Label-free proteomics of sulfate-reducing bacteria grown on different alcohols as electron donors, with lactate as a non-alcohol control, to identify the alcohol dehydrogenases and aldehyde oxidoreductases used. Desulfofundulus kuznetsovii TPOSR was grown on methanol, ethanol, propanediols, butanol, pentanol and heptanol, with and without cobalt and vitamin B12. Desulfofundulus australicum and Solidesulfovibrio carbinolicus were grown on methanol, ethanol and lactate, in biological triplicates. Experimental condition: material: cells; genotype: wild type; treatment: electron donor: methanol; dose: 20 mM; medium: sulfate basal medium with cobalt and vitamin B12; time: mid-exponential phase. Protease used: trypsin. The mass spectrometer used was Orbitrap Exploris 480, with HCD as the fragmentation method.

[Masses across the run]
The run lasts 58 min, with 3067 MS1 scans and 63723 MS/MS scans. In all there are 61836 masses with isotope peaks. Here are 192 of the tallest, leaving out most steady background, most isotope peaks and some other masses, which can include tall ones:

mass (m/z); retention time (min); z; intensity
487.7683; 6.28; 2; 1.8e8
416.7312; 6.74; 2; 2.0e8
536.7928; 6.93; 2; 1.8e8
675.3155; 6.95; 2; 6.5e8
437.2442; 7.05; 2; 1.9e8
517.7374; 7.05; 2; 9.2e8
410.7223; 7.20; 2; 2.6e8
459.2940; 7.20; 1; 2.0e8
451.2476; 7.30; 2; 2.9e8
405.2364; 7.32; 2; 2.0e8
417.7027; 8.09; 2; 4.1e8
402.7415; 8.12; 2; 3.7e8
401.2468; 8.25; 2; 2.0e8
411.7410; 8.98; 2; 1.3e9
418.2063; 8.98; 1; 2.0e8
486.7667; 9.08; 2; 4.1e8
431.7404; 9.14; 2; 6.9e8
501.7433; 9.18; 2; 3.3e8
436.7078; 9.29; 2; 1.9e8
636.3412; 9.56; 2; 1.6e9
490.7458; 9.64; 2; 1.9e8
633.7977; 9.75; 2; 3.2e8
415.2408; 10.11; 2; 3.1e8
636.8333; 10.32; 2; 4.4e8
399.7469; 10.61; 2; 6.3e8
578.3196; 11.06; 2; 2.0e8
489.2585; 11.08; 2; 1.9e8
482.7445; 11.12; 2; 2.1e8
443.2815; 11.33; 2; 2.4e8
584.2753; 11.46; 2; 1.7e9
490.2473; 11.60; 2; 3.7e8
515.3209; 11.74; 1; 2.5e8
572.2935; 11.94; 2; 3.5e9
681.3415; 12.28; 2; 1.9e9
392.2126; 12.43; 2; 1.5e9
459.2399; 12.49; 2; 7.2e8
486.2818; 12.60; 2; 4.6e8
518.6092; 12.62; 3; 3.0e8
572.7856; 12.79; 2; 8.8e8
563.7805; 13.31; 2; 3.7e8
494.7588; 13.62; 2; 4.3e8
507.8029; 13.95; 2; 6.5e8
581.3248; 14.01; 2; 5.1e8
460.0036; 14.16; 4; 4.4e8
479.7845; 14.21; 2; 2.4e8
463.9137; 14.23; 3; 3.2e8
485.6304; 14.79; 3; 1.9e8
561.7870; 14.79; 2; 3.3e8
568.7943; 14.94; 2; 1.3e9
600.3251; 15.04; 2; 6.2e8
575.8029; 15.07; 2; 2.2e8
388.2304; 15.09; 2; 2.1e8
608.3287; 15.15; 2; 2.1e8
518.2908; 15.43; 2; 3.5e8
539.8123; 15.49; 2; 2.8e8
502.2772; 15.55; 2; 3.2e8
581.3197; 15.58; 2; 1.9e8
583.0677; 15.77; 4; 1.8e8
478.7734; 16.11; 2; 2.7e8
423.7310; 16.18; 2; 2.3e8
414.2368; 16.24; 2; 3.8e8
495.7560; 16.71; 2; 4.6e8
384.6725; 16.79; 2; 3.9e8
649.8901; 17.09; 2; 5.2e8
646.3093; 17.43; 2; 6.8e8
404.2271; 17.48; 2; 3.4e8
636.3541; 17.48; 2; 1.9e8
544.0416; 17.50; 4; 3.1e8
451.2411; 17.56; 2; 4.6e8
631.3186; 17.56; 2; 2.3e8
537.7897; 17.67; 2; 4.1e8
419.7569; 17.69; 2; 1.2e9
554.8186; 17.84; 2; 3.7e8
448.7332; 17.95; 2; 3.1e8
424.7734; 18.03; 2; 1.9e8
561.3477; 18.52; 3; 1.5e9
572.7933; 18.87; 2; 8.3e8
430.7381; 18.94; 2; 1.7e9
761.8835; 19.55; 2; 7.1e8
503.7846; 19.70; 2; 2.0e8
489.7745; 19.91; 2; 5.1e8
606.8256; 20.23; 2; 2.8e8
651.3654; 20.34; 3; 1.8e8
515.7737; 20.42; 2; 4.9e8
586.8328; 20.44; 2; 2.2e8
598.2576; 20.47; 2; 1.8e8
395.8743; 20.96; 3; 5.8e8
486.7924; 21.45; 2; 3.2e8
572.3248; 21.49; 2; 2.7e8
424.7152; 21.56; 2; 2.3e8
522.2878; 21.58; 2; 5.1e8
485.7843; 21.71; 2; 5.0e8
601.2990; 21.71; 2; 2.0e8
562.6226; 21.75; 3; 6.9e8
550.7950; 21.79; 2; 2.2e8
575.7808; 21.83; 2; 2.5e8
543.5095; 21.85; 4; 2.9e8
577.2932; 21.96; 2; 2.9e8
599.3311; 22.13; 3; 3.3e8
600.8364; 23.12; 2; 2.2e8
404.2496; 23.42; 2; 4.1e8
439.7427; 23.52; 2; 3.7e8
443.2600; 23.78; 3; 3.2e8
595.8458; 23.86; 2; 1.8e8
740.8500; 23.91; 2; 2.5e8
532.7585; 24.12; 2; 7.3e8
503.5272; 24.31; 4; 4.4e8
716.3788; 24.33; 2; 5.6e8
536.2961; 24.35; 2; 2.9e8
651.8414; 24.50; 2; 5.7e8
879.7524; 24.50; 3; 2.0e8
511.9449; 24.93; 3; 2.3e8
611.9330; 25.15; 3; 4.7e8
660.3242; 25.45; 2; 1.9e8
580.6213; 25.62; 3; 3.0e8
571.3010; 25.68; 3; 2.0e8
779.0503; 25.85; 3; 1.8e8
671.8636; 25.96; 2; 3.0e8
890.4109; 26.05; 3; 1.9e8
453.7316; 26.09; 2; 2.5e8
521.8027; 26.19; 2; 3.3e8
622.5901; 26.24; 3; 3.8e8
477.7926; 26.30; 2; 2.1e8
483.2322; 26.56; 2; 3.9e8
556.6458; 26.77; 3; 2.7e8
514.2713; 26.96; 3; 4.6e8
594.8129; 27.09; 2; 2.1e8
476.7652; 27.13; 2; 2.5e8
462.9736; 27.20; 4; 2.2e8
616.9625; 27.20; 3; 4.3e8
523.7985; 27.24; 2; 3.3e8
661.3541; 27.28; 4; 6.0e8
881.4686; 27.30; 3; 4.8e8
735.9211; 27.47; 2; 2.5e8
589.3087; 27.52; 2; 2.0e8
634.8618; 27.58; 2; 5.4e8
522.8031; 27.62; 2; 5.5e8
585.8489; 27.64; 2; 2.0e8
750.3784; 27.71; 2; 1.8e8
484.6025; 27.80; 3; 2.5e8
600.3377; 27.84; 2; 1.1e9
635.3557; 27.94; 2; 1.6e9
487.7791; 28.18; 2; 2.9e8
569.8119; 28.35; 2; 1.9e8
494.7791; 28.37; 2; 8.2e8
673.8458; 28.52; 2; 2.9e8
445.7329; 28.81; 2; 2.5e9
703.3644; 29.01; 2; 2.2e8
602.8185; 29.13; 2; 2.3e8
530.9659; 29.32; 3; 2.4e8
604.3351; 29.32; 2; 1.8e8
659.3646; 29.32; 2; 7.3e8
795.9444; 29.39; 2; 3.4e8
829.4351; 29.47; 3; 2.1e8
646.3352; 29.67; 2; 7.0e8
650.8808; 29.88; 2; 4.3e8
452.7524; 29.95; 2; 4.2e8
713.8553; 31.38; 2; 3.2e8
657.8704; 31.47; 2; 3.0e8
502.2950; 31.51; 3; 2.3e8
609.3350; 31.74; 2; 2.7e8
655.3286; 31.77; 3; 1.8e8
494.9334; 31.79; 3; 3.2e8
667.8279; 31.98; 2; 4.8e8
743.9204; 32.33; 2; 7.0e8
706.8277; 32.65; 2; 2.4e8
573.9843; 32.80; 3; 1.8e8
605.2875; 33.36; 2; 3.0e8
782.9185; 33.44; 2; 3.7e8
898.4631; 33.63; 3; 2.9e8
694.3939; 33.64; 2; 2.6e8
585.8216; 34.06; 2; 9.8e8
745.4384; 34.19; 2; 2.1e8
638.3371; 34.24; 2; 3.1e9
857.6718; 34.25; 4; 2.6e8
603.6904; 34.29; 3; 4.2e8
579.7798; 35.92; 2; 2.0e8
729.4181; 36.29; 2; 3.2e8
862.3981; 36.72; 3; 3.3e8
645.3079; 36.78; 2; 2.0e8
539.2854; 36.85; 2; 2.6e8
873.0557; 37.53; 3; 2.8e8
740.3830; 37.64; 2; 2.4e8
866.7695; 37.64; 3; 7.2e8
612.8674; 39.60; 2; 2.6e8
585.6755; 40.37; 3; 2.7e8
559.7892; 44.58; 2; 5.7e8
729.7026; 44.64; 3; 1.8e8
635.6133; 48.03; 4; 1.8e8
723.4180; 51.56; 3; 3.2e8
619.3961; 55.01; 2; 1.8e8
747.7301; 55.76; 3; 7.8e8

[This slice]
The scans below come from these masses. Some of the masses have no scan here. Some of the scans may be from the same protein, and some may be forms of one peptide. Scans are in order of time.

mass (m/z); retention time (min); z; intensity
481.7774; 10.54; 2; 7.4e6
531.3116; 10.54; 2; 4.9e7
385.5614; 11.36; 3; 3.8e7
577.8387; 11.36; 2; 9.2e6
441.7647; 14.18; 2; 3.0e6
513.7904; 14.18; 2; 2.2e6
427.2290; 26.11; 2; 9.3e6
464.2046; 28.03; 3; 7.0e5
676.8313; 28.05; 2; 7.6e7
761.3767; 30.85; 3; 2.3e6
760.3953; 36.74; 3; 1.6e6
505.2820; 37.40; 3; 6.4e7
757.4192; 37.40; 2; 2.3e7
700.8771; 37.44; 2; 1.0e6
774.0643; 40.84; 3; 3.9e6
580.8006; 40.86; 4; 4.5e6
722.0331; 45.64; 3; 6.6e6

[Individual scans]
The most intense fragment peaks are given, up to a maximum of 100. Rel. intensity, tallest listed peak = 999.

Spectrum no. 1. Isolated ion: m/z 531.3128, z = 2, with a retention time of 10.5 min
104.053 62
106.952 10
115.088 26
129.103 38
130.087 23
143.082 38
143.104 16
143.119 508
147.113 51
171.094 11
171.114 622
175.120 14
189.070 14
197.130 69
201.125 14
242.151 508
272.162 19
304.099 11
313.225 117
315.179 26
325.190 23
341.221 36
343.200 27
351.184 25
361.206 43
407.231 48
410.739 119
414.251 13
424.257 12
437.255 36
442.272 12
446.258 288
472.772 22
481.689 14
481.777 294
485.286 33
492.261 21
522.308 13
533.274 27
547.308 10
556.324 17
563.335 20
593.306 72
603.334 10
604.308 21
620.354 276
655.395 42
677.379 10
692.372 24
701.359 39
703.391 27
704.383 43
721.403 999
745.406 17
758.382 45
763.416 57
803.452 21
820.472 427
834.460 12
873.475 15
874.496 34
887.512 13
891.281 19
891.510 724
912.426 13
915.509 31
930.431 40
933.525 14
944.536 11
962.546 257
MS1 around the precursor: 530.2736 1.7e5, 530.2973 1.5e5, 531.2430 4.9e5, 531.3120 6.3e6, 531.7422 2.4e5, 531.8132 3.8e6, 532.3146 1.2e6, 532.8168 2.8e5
Assigned peaks:
mz,ion
147.113,y1
407.231,y3
563.335,y4
620.354,y5
721.403,y6
361.206,y6++
820.472,y7
410.739,y7++
891.510,y8
446.258,y8++
962.546,y9
481.777,y9++
171.114,b2
242.151,b3
341.221,b4
442.272,b5
655.395,b7
915.509,b9
129.103,y1-H2O
130.087,y1-NH3
603.334,y5-NH3
703.391,y6-H2O
704.383,y6-NH3
803.452,y7-NH3
437.255,y8-H2O++
944.536,y9-H2O
472.772,y9-H2O++
424.257,b5-H2O
143.119,a2
313.225,a4
887.512,a9
522.308,precursor-H2O++
115.088,AA-CO internal
143.082,AA internal
201.125,VT internal
272.162,AVT internal
315.179,TGR internal
343.200,AAVT internal
414.251,VTGR internal
Peptide matches:
1. VAAVTGRPYK (very strong, 99%)
From: Pyruvate:ferredoxin oxidoreductase (nifJ, A0A4P6HK05, Solidesulfovibrio carbinolicus)

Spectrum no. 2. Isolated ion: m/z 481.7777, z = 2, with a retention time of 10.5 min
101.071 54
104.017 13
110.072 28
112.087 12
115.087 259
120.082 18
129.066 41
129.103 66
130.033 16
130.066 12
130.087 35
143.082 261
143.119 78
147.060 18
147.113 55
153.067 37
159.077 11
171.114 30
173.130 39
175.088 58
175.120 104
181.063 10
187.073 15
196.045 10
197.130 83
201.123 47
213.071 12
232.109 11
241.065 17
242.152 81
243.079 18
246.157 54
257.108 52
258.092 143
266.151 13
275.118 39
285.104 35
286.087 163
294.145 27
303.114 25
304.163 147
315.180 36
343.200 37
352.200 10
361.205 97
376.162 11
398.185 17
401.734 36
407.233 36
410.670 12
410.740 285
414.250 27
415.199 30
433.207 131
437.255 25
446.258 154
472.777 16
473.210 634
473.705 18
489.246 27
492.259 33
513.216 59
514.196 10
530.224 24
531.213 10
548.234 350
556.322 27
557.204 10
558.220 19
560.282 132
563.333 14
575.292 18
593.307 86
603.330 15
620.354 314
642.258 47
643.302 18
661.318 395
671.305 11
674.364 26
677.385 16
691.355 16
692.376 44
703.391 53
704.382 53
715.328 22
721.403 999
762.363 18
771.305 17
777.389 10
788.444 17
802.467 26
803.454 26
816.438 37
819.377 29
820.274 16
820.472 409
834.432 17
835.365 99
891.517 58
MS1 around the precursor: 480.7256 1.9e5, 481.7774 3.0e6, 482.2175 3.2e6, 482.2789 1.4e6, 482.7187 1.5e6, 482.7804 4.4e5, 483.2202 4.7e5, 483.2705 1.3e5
Against scan 1, the neutral mass is about 99.07 Da lighter. The two peak together, so the shorter may have broken off the longer in the ion source. Recurring here: that scan's y4, y5, y6, y6++, y7, y7++, y8 and y8++. Shifted by that mass: that scan's b3 to 143.082 (b2 here), b4 to 242.152 (b3 here), b5 to 343.200 (b4 here), b7 to 556.322 (b6 here), b9 to 816.438 (b8 here).
Assigned peaks:
mz,ion
147.113,y1
407.233,y3
563.333,y4
620.354,y5
721.403,y6
361.205,y6++
820.472,y7
410.740,y7++
891.517,y8
446.258,y8++
143.082,b2
242.152,b3
343.200,b4
556.322,b6
816.438,b8
129.103,y1-H2O
130.087,y1-NH3
603.330,y5-NH3
703.391,y6-H2O
704.382,y6-NH3
352.200,y6-H2O++
802.467,y7-H2O
401.734,y7-H2O++
437.255,y8-H2O++
115.087,a2
788.444,a8
143.119,AV-CO internal
159.077,TG internal
171.114,AV internal
173.130,VT-CO internal
201.123,VT internal
315.180,TGR internal
414.250,VTGR internal
112.087,Imm-R-NH3
Peptide matches:
1. AAVTGRPYK (very strong, 99%)
From: Pyruvate:ferredoxin oxidoreductase (nifJ, A0A4P6HK05, Solidesulfovibrio carbinolicus)

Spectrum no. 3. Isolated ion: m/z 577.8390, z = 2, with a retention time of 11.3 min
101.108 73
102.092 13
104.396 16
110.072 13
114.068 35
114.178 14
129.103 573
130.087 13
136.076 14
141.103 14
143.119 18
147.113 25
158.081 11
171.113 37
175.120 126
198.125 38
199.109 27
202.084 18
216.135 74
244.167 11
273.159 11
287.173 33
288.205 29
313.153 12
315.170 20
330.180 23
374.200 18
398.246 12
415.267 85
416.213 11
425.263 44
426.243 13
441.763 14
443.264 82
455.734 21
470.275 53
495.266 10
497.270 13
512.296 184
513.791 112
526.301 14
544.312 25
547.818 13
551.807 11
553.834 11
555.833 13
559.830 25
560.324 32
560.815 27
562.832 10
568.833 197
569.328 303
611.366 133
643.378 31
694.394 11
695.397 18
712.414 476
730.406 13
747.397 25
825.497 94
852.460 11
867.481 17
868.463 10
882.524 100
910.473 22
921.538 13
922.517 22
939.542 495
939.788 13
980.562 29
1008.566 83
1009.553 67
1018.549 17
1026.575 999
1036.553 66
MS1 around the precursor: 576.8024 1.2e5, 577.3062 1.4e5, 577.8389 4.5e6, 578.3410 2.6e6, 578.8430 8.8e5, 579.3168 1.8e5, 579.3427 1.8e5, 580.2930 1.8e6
Assigned peaks:
mz,ion
175.120,y1
288.205,y2
425.263,y3
512.296,y4
611.366,y5
712.414,y6
825.497,y7
882.524,y8
441.763,y8++
939.542,y9
470.275,y9++
1026.575,y10
513.791,y10++
216.135,b2
273.159,b3
330.180,b4
443.264,b5
544.312,b6
643.378,b7
730.406,b8
867.481,b9
980.562,b10
495.266,y4-NH3
921.538,y9-H2O
922.517,y9-NH3
1008.566,y10-H2O
1009.553,y10-NH3
198.125,b2-H2O
199.109,b2-NH3
313.153,b4-NH3
526.301,b6-H2O
101.108,a1
415.267,a5
568.833,precursor-H2O++
569.328,precursor-NH3++
143.119,GI-CO internal
171.113,GI internal
202.084,SGG internal
315.170,SGGI internal
110.072,Imm-H
Peptide matches:
1. KSGGITVSHLR (very strong, 99%)
From: Pyruvate:ferredoxin oxidoreductase (nifJ, A0A4P6HK05, Solidesulfovibrio carbinolicus)

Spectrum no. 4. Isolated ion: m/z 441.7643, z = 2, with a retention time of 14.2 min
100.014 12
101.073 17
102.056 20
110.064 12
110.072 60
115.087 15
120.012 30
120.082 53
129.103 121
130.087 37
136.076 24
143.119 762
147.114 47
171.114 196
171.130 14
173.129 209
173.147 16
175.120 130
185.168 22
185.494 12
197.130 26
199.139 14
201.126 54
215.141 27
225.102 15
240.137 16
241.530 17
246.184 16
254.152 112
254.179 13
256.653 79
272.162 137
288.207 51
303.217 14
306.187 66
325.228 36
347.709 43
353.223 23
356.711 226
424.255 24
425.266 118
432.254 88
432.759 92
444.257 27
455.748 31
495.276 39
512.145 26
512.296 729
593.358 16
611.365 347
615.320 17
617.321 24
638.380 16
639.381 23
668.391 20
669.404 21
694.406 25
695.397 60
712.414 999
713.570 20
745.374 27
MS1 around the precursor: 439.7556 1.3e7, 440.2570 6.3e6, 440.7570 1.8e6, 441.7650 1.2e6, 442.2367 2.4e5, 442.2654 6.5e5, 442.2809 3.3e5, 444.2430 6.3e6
Compared with scan 3, the neutral mass is about 272.15 Da lighter. Recurring here: scan 3's y1, y2, y3, y4, y5 and y6. Shifted by that mass: that scan's b5 to 171.114 (b2 here), b6 to 272.162 (b3 here).
Assigned peaks:
mz,ion
175.120,y1
288.207,y2
425.266,y3
512.296,y4
256.653,y4++
611.365,y5
306.187,y5++
712.414,y6
356.711,y6++
171.114,b2
272.162,b3
593.358,y5-H2O
694.406,y6-H2O
347.709,y6-H2O++
254.152,b3-H2O
353.223,b4-H2O
143.119,a2
432.759,precursor-H2O++
173.129,TV-CO internal
197.130,IT-H2O internal
201.126,TV internal
215.141,IT internal
225.102,SH internal
110.072,Imm-H
Peptide matches:
1. GITVSHLR (very strong, 99%)
From: Pyruvate:ferredoxin oxidoreductase (nifJ, A0A4P6HK05, Solidesulfovibrio carbinolicus)

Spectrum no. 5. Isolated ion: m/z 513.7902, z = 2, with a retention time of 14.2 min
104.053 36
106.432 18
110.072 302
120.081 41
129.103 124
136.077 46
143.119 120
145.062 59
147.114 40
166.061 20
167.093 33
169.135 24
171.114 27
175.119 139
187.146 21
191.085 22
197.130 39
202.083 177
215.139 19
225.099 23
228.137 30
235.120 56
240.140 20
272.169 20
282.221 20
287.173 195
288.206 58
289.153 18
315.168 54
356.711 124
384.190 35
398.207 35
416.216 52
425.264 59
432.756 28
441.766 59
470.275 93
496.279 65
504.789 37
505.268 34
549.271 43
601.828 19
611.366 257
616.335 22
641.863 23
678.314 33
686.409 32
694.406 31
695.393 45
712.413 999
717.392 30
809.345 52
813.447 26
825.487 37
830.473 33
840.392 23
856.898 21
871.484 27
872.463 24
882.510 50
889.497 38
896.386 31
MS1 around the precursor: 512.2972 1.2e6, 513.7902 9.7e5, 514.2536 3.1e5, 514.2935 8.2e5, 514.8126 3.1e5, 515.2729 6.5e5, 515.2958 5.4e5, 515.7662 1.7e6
Relative to scan 3, the neutral mass is about 128.10 Da lighter. Shared peaks include that scan's y1, y2, y3, y5, y6, y8++ and y9++. Moved by the same mass: scan 3's b3 to 145.062 (b2 here), b4 to 202.083 (b3 here), b5 to 315.168 (b4 here), b6 to 416.216 (b5 here).
Assigned peaks:
mz,ion
175.119,y1
288.206,y2
425.264,y3
611.366,y5
712.413,y6
356.711,y6++
441.766,y8++
470.275,y9++
145.062,b2
202.083,b3
315.168,b4
416.216,b5
694.406,y6-H2O
695.393,y6-NH3
432.756,y8-H2O++
398.207,b5-H2O
287.173,a4
504.789,precursor-H2O++
143.119,GI-CO internal
171.114,GI internal
187.146,IT-CO internal
197.130,IT-H2O internal
215.139,IT internal
225.099,SH internal
228.137,GGI internal
110.072,Imm-H
Peptide matches:
1. SGGITVSHLR (very strong, 99%)
From: Pyruvate:ferredoxin oxidoreductase (nifJ, A0A4P6HK05, Solidesulfovibrio carbinolicus)

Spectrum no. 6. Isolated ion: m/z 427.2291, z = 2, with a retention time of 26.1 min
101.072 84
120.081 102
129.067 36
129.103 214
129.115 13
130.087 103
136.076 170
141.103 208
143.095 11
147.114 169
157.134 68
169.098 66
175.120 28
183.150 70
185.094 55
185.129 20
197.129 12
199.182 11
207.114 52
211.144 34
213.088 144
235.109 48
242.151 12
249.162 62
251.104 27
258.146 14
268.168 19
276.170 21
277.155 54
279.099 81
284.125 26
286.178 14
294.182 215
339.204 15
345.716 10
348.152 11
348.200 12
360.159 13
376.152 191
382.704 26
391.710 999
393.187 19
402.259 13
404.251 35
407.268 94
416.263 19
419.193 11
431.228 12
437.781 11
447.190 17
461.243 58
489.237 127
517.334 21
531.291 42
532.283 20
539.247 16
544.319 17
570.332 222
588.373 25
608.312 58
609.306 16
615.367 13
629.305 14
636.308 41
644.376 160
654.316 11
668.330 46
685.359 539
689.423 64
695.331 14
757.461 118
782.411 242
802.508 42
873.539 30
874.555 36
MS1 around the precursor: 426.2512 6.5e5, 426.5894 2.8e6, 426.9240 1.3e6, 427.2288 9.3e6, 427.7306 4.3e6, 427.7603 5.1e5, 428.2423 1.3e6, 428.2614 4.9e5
Assigned peaks:
mz,ion
147.114,y1
294.182,y2
407.268,y3
570.332,y4
685.359,y5
782.411,y6
391.710,y6++
169.098,b2
284.125,b3
447.190,b4
129.103,y1-H2O
130.087,y1-NH3
276.170,y2-H2O
277.155,y2-NH3
668.330,y5-NH3
382.704,y6-H2O++
141.103,a2
419.193,a4
185.094,PD-CO internal
213.088,PD internal
251.104,DY-CO internal
279.099,DY internal
376.152,PDY internal
489.237,PDYL internal
636.308,PDYLF internal
120.081,Imm-F
136.076,Imm-Y
Peptide matches:
1. APDYLFK (very strong, 99%)
From: Pyruvate:ferredoxin oxidoreductase (nifJ, A0A4P6HK05, Solidesulfovibrio carbinolicus)

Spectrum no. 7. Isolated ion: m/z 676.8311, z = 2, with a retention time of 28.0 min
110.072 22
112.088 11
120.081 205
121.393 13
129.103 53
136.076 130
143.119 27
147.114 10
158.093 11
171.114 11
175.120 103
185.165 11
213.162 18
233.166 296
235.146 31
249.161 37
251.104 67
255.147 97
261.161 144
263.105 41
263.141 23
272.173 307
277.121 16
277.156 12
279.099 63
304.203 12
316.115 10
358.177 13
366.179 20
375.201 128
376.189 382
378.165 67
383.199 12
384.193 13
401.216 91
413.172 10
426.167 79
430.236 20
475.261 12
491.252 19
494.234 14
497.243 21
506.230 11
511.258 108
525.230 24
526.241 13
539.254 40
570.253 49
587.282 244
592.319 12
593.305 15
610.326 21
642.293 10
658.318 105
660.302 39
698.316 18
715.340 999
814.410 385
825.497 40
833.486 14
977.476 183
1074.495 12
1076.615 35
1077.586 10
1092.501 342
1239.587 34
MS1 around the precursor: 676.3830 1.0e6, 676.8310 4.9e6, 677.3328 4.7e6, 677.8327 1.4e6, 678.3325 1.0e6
Assigned peaks:
mz,ion
175.120,y1
375.201,y3
587.282,y5
658.318,y6
715.340,y7
358.177,y7++
814.410,y8
977.476,y9
1092.501,y10
261.161,b2
376.189,b3
539.254,b4
158.093,y1-NH3
570.253,y5-NH3
698.316,y7-NH3
1074.495,y10-H2O
233.166,a2
511.258,a4
235.146,YV-CO internal
251.104,DY-CO internal
263.105,FD internal
263.141,YV internal
279.099,DY internal
316.115,DAE internal
378.165,DYV internal
413.172,PDAE internal
426.167,FDY internal
112.088,Imm-R-NH3
120.081,Imm-F
136.076,Imm-Y
Peptide matches:
1. LFDYVGAPDAER (very strong, 99%)
From: Pyruvate:ferredoxin oxidoreductase (nifJ, A0A4P6HK05, Solidesulfovibrio carbinolicus)

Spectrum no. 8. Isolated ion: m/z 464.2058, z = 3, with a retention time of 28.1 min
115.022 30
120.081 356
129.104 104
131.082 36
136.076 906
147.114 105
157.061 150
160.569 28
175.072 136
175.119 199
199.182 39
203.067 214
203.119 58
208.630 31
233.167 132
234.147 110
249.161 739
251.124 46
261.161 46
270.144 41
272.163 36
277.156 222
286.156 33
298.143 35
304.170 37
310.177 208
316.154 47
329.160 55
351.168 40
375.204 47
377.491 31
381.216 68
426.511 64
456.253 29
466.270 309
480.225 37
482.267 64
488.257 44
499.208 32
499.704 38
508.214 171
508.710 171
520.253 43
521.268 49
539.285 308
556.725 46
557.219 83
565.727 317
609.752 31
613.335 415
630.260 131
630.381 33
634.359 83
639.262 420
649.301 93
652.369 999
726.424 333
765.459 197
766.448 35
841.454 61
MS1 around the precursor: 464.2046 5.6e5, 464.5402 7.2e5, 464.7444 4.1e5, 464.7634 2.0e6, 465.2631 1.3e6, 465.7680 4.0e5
Assigned peaks: none
Peptide matches: unidentified

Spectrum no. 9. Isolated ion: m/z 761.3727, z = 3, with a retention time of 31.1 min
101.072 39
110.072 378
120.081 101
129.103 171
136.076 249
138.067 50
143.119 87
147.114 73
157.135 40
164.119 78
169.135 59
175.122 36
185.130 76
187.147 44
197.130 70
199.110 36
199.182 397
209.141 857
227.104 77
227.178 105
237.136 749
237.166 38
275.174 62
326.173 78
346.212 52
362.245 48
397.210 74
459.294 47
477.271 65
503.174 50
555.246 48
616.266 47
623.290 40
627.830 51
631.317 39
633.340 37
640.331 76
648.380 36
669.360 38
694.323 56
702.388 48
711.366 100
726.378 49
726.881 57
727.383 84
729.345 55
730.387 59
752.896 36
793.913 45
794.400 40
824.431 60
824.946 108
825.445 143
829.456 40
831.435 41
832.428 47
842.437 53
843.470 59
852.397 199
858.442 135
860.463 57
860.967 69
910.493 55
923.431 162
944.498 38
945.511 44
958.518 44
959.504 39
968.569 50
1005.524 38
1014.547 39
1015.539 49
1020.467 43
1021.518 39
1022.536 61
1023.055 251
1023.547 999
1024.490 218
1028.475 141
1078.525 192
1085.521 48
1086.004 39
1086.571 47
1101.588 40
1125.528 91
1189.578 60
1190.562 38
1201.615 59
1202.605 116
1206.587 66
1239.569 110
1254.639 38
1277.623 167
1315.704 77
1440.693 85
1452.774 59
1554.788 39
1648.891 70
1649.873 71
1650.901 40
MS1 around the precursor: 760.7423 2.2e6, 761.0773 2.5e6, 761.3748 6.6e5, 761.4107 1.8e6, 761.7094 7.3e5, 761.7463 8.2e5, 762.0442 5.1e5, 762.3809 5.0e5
Assigned peaks:
mz,ion
147.114,y1
362.245,y3
477.271,y4
640.331,y5
711.366,y6
858.442,y7
1021.518,y8
1078.525,y9
1206.587,y10
1277.623,y11
1440.693,y12
1028.475,y18++
227.178,b2
729.345,b7
842.437,b8
129.103,y1-H2O
824.431,b8-H2O
199.182,a2
101.072,Imm-Q
120.081,Imm-F
136.076,Imm-Y
Peptide matches:
1. IIGDNTDLYAQGYFAYDSKK (very strong, 99%)
From: Pyruvate:ferredoxin oxidoreductase (nifJ, A0A4P6HK05, Solidesulfovibrio carbinolicus)

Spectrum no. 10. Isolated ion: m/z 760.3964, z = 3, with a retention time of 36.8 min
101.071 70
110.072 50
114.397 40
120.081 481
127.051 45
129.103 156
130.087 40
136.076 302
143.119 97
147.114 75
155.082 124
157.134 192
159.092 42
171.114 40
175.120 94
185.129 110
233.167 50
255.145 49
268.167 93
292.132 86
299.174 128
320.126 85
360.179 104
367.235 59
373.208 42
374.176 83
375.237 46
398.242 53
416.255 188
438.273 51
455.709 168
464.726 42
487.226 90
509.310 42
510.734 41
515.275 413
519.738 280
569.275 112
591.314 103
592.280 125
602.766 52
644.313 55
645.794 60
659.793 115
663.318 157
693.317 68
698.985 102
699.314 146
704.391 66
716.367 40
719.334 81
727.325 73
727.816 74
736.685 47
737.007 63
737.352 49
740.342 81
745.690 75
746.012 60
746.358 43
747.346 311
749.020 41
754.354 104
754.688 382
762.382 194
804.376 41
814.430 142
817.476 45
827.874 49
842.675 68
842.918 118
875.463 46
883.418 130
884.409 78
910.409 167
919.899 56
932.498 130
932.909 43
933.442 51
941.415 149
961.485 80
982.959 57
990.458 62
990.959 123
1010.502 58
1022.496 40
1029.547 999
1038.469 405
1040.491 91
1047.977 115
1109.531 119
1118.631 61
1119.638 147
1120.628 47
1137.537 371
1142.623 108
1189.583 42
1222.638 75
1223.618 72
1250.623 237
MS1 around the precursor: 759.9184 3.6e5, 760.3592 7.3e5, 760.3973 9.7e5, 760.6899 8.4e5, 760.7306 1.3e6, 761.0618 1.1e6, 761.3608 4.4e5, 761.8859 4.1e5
Assigned peaks:
mz,ion
147.114,y1
592.280,y5
663.318,y6
762.382,y7
875.463,y8
932.498,y9
1029.547,y10
515.275,y10++
1142.623,y11
487.226,b4
747.346,b6
374.176,b6++
910.409,b7
455.709,b7++
1038.469,b8
519.738,b8++
1137.537,b9
569.275,b9++
1250.623,b10
129.103,y1-H2O
130.087,y1-NH3
510.734,b8-H2O++
143.119,GI-CO internal
155.082,PG internal
171.114,GI internal
268.167,LPG internal
292.132,YQ internal
367.235,VLPG internal
438.273,QVLP internal
509.310,PGIVAA internal
101.071,Imm-Q
136.076,Imm-Y
Peptide matches:
1. ERSNPYYQVLPGIVAAQMDK (very strong, 99%)
From: Pyruvate:ferredoxin oxidoreductase (nifJ, A0A4P6HK05, Solidesulfovibrio carbinolicus)

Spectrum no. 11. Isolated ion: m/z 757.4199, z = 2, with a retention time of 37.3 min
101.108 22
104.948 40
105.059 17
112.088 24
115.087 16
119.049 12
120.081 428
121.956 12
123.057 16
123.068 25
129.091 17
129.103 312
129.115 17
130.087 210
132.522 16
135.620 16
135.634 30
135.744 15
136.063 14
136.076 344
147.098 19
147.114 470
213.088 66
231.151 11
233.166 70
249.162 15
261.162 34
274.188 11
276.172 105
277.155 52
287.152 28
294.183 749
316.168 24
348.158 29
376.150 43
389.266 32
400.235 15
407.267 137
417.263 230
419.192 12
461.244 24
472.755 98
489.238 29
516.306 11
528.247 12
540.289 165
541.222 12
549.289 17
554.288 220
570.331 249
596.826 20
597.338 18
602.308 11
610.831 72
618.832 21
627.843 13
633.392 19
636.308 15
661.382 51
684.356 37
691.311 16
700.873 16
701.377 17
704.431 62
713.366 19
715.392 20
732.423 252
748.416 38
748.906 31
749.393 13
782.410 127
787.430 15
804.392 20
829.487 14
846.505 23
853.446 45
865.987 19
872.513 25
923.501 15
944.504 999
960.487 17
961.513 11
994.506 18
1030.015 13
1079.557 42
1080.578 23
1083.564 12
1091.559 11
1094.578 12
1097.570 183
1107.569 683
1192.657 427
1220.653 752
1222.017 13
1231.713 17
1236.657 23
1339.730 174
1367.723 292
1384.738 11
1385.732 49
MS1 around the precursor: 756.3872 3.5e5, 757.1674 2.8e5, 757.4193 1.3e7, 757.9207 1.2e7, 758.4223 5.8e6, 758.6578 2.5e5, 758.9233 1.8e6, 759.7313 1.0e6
Compared with scan 6, this peptide measures about 660.38 Da heavier. Recurring here: scan 6's y1, y2, y3, y4 and y6. Shifted by that mass: that scan's b3 to 944.504 (b8 here), b4 to 1107.569 (b9 here).
Assigned peaks:
mz,ion
147.114,y1
294.183,y2
407.267,y3
570.331,y4
782.410,y6
853.446,y7
1097.570,y9
549.289,y9++
700.873,y11++
261.162,b2
417.263,b3
661.382,b5
732.423,b6
944.504,b8
472.755,b8++
1107.569,b9
554.288,b9++
1220.653,b10
610.831,b10++
1367.723,b11
129.103,y1-H2O
130.087,y1-NH3
276.172,y2-H2O
277.155,y2-NH3
1079.557,y9-H2O
540.289,y9-H2O++
1236.657,y10-NH3
618.832,y10-NH3++
400.235,b3-NH3
715.392,b6-NH3
233.166,a2
389.266,a3
633.392,a5
704.431,a6
1192.657,a10
1339.730,a11
748.416,precursor-H2O++
748.906,precursor-NH3++
213.088,PD internal
316.168,PFA internal
376.150,PDY internal
489.238,PDYL internal
528.247,PFAPD internal
636.308,PDYLF internal
691.311,PFAPDY internal
101.108,Imm-K
112.088,Imm-R-NH3
120.081,Imm-F
129.115,Imm-R
136.076,Imm-Y
701.377,y11++ isotope
Peptide matches:
1. LFRPFAPDYLFK (very strong, 99%)
From: Pyruvate:ferredoxin oxidoreductase (nifJ, A0A4P6HK05, Solidesulfovibrio carbinolicus)

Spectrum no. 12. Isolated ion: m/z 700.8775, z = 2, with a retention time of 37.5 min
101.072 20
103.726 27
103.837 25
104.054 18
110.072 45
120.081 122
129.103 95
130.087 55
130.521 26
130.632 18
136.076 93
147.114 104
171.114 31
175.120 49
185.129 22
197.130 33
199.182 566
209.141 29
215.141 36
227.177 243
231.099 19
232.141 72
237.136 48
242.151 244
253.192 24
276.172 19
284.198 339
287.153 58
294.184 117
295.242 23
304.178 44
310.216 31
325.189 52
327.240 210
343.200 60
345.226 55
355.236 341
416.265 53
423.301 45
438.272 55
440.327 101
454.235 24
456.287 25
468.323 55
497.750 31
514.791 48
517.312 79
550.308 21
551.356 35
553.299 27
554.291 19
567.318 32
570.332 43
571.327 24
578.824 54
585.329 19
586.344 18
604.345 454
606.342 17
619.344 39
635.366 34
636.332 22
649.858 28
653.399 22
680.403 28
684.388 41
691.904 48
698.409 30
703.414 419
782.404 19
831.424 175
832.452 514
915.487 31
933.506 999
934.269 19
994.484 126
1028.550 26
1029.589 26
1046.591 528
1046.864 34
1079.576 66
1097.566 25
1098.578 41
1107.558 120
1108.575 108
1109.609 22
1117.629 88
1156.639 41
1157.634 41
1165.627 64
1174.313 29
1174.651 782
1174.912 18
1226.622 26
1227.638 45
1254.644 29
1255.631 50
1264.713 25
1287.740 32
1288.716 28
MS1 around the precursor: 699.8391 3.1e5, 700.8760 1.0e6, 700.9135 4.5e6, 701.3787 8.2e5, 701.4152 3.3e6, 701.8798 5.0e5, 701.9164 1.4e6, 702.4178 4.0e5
Relative to scan 11, the neutral mass is about 113.08 Da lighter. Recurring here: scan 11's y1, y2, y4, y6 and y9. Shifted by that mass, divided by the ion's charge: that scan's b3 to 304.178 (b2 here), b6 to 619.344 (b5 here), b8 to 831.424 (b7 here), b9 to 994.484 (b8 here), b9++ to 497.750 (b8++ here).
Assigned peaks:
mz,ion
147.114,y1
294.184,y2
570.332,y4
782.404,y6
1097.566,y9
304.178,b2
619.344,b5
831.424,b7
994.484,b8
497.750,b8++
1107.558,b9
554.291,b9++
1254.644,b10
129.103,y1-H2O
130.087,y1-NH3
276.172,y2-H2O
553.299,y4-NH3
1079.576,y9-H2O
287.153,b2-NH3
120.081,Imm-F
136.076,Imm-Y
Peptide matches:
1. FRPFAPDYLFK (moderate, 70%)
2. anything else (very weak, 30%)
From: Pyruvate:ferredoxin oxidoreductase (nifJ, A0A4P6HK05, Solidesulfovibrio carbinolicus), if the peptide is right

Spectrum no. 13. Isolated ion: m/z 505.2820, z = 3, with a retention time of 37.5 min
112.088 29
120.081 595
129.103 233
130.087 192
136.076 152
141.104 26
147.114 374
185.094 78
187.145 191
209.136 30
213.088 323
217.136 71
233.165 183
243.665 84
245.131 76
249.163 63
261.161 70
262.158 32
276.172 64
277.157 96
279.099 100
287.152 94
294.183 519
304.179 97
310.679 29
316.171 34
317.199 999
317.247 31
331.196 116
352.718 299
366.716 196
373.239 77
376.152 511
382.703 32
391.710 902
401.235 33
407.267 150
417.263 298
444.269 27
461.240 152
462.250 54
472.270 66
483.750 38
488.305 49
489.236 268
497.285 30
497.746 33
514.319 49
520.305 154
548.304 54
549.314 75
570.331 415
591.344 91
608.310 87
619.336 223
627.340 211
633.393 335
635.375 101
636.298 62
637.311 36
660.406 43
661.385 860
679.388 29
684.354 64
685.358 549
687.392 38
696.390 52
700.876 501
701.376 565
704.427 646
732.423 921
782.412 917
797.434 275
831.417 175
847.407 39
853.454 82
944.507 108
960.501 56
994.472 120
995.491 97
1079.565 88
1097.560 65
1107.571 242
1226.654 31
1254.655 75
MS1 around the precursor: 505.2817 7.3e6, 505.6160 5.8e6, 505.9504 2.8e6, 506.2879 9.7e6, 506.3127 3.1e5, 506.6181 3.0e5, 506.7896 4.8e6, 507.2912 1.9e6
Same neutral mass as scan 11, in a different charge state and at about the same time. Shared peaks include that scan's b9, y1, y2, y3, y4, y6, y7 and y11++.
Assigned peaks:
mz,ion
147.114,y1
294.183,y2
407.267,y3
570.331,y4
685.358,y5
782.412,y6
391.710,y6++
853.454,y7
627.340,y10++
700.876,y11++
261.161,b2
417.263,b3
209.136,b3++
514.319,b4
661.385,b5
331.196,b5++
732.423,b6
366.716,b6++
944.507,b8
1107.571,b9
129.103,y1-H2O
130.087,y1-NH3
276.172,y2-H2O
277.157,y2-NH3
382.703,y6-H2O++
1079.565,y9-H2O
497.285,b4-NH3
233.165,a2
633.393,a5
704.427,a6
185.094,PD-CO internal
213.088,PD internal
217.136,PF-CO internal
245.131,PF internal
279.099,DY internal
304.179,FR internal
376.152,PDY internal
401.235,FRP internal
472.270,RPFA internal
489.236,PDYL internal
548.304,FRPF internal
112.088,Imm-R-NH3
120.081,Imm-F
136.076,Imm-Y
701.376,y11++ isotope
Peptide matches:
1. LFRPFAPDYLFK (very strong, 99%)
From: Pyruvate:ferredoxin oxidoreductase (nifJ, A0A4P6HK05, Solidesulfovibrio carbinolicus)

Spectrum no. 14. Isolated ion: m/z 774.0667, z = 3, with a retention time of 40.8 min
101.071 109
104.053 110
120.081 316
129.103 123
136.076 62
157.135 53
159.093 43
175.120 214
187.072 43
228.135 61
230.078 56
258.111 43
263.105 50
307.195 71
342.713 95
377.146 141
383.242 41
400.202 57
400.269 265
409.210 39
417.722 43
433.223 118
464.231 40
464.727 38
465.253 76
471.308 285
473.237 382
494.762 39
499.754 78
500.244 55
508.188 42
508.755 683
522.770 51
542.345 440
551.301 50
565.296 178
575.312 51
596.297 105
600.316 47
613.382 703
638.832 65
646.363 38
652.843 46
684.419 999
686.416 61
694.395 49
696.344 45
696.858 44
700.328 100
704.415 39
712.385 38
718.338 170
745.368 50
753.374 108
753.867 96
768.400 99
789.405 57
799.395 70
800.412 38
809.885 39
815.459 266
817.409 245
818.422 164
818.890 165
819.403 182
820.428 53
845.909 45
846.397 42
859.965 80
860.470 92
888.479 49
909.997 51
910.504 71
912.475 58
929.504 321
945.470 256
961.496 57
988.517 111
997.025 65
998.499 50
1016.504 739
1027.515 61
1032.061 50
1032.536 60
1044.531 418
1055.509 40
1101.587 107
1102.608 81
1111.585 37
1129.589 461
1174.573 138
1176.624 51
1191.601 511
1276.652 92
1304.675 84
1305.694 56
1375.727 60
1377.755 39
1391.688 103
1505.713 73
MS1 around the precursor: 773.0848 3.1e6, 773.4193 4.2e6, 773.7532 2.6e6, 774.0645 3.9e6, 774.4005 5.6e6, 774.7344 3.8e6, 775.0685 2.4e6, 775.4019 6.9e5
Assigned peaks:
mz,ion
175.120,y1
400.269,y3
471.308,y4
542.345,y5
613.382,y6
307.195,y6++
684.419,y7
342.713,y7++
815.459,y8
929.504,y9
465.253,y9++
1044.531,y10
522.770,y10++
1191.601,y11
596.297,y11++
1304.675,y12
652.843,y12++
1375.727,y13
433.223,b3
718.338,b6
817.409,b7
409.210,b7++
945.470,b8
473.237,b8++
1016.504,b9
508.755,b9++
1129.589,b10
565.296,b10++
1276.652,b11
638.832,b11++
1391.688,b12
696.344,b12++
1505.713,b13
753.374,b13++
818.890,b14++
383.242,y3-NH3
912.475,y9-NH3
1027.515,y10-NH3
1174.573,y11-NH3
700.328,b6-H2O
799.395,b7-H2O
400.202,b7-H2O++
464.231,b8-H2O++
464.727,b8-NH3++
998.499,b9-H2O
499.754,b9-H2O++
500.244,b9-NH3++
1111.585,b10-H2O
809.885,b14-H2O++
1101.587,a10
768.400,precursor-NH3+++
228.135,VQ internal
230.078,DN internal
263.105,FD internal
377.146,FDN internal
508.188,FDNM internal
101.071,Imm-Q
104.053,Imm-M
120.081,Imm-F
Peptide matches:
1. EFRPGMVQAIFDNMAAAAPKR (very strong, 99%)
From: Pyruvate:ferredoxin oxidoreductase (nifJ, A0A4P6HK05, Solidesulfovibrio carbinolicus)

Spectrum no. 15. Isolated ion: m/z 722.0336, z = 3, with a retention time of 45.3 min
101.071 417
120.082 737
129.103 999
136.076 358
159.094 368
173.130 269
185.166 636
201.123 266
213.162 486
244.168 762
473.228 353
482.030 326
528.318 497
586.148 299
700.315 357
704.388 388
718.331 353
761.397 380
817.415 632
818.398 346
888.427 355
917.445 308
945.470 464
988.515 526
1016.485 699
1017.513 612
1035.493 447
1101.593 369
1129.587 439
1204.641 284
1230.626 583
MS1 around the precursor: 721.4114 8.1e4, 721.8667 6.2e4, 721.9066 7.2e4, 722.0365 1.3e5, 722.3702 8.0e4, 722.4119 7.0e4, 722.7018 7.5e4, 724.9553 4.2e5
Relative to scan 14, the neutral mass is about 156.10 Da lighter. Recurring here: scan 14's b6, b7, b8, b8++, b9 and b10. Shifted by that mass: that scan's y3 to 244.168 (y2 here), y7 to 528.318 (y6 here), y10 to 888.427 (y9 here), y11 to 1035.493 (y10 here).
Assigned peaks:
mz,ion
244.168,y2
528.318,y6
888.427,y9
1035.493,y10
718.331,b6
817.415,b7
945.470,b8
473.228,b8++
1016.485,b9
1129.587,b10
129.103,y1-H2O
700.315,b6-H2O
1101.593,a10
101.071,Imm-Q
120.082,Imm-F
Peptide matches:
1. EFRPGMVQAIFDNMAAAAPK (strong, 90%)
From: Pyruvate:ferredoxin oxidoreductase (nifJ, A0A4P6HK05, Solidesulfovibrio carbinolicus)

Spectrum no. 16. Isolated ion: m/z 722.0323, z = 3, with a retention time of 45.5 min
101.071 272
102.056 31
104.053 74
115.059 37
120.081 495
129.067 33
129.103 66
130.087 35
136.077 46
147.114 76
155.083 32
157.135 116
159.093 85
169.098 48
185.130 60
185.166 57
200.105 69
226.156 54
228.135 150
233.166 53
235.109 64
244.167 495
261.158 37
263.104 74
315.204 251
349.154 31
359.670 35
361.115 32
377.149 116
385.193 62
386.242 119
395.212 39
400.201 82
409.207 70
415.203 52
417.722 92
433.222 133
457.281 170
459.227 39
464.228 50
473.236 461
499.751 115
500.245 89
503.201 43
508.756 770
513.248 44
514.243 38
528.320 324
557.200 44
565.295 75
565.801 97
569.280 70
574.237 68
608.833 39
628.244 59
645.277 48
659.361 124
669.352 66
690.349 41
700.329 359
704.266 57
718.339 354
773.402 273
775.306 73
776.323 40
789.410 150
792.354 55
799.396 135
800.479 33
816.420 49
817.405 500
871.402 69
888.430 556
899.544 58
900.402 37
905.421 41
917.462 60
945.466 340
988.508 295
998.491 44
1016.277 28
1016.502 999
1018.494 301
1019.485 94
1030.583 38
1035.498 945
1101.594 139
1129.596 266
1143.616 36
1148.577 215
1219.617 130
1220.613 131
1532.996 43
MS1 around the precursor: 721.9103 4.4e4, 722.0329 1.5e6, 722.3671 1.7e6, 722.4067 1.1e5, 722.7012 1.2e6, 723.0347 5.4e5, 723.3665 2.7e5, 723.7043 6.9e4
The same precursor as scan 15 and at about the same time. The peaks in common include scan 15's b8, b8++, b9, b10, y2, y6, y9 and y10.
Assigned peaks:
mz,ion
147.114,y1
244.167,y2
315.204,y3
386.242,y4
457.281,y5
528.320,y6
659.361,y7
773.402,y8
888.430,y9
1035.498,y10
1148.577,y11
1219.617,y12
433.222,b3
718.339,b6
359.670,b6++
817.405,b7
409.207,b7++
945.466,b8
473.236,b8++
1016.502,b9
508.756,b9++
1129.596,b10
565.295,b10++
129.103,y1-H2O
130.087,y1-NH3
226.156,y2-H2O
871.402,y9-NH3
513.248,b4-NH3
569.280,b5-H2O
700.329,b6-H2O
799.396,b7-H2O
400.201,b7-H2O++
464.228,b8-H2O++
998.491,b9-H2O
499.751,b9-H2O++
500.245,b9-NH3++
102.056,a1
789.410,a7
988.508,a9
1101.594,a10
155.083,PG internal
157.135,AI-CO internal
169.098,AP internal
185.130,AI internal
200.105,QA internal
228.135,VQ internal
235.109,FD-CO internal
263.104,FD internal
377.149,FDN internal
385.193,PGMV internal
101.071,Imm-Q
104.053,Imm-M
120.081,Imm-F
565.801,b10++ isotope
1220.613,y12 isotope
Peptide matches:
1. EFRPGMVQAIFDNMAAAAPK (very strong, 99%)
From: Pyruvate:ferredoxin oxidoreductase (nifJ, A0A4P6HK05, Solidesulfovibrio carbinolicus)

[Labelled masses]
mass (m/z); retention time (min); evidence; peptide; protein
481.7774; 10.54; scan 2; AAVTGRPYK; nifJ
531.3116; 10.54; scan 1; VAAVTGRPYK; nifJ
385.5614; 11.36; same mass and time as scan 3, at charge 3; KSGGITVSHLR; nifJ
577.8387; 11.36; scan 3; KSGGITVSHLR; nifJ
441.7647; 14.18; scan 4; GITVSHLR; nifJ
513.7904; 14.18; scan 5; SGGITVSHLR; nifJ
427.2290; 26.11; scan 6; APDYLFK; nifJ
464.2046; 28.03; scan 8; unassigned; -
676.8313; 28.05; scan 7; LFDYVGAPDAER; nifJ
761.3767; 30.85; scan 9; IIGDNTDLYAQGYFAYDSKK; nifJ
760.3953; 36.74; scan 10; ERSNPYYQVLPGIVAAQMDK; nifJ
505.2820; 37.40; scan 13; LFRPFAPDYLFK; nifJ
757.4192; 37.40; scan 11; LFRPFAPDYLFK; nifJ
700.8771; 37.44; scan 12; FRPFAPDYLFK (uncertain); nifJ, if the peptide is right
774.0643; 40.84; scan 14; EFRPGMVQAIFDNMAAAAPKR; nifJ
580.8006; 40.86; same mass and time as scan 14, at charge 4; EFRPGMVQAIFDNMAAAAPKR; nifJ
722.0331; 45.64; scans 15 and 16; EFRPGMVQAIFDNMAAAAPK; nifJ

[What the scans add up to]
- Scans 1, 2, 3, 4, 5, 6, 7, 9, 10, 11, 13, 14, 15 and 16: 12 peptides of Pyruvate:ferredoxin oxidoreductase (nifJ, A0A4P6HK05, Solidesulfovibrio carbinolicus). These scans cover residues 230-271, 304-315, 369-389 and 440-469 of its 1213 residues. Scan 12 may belong here too.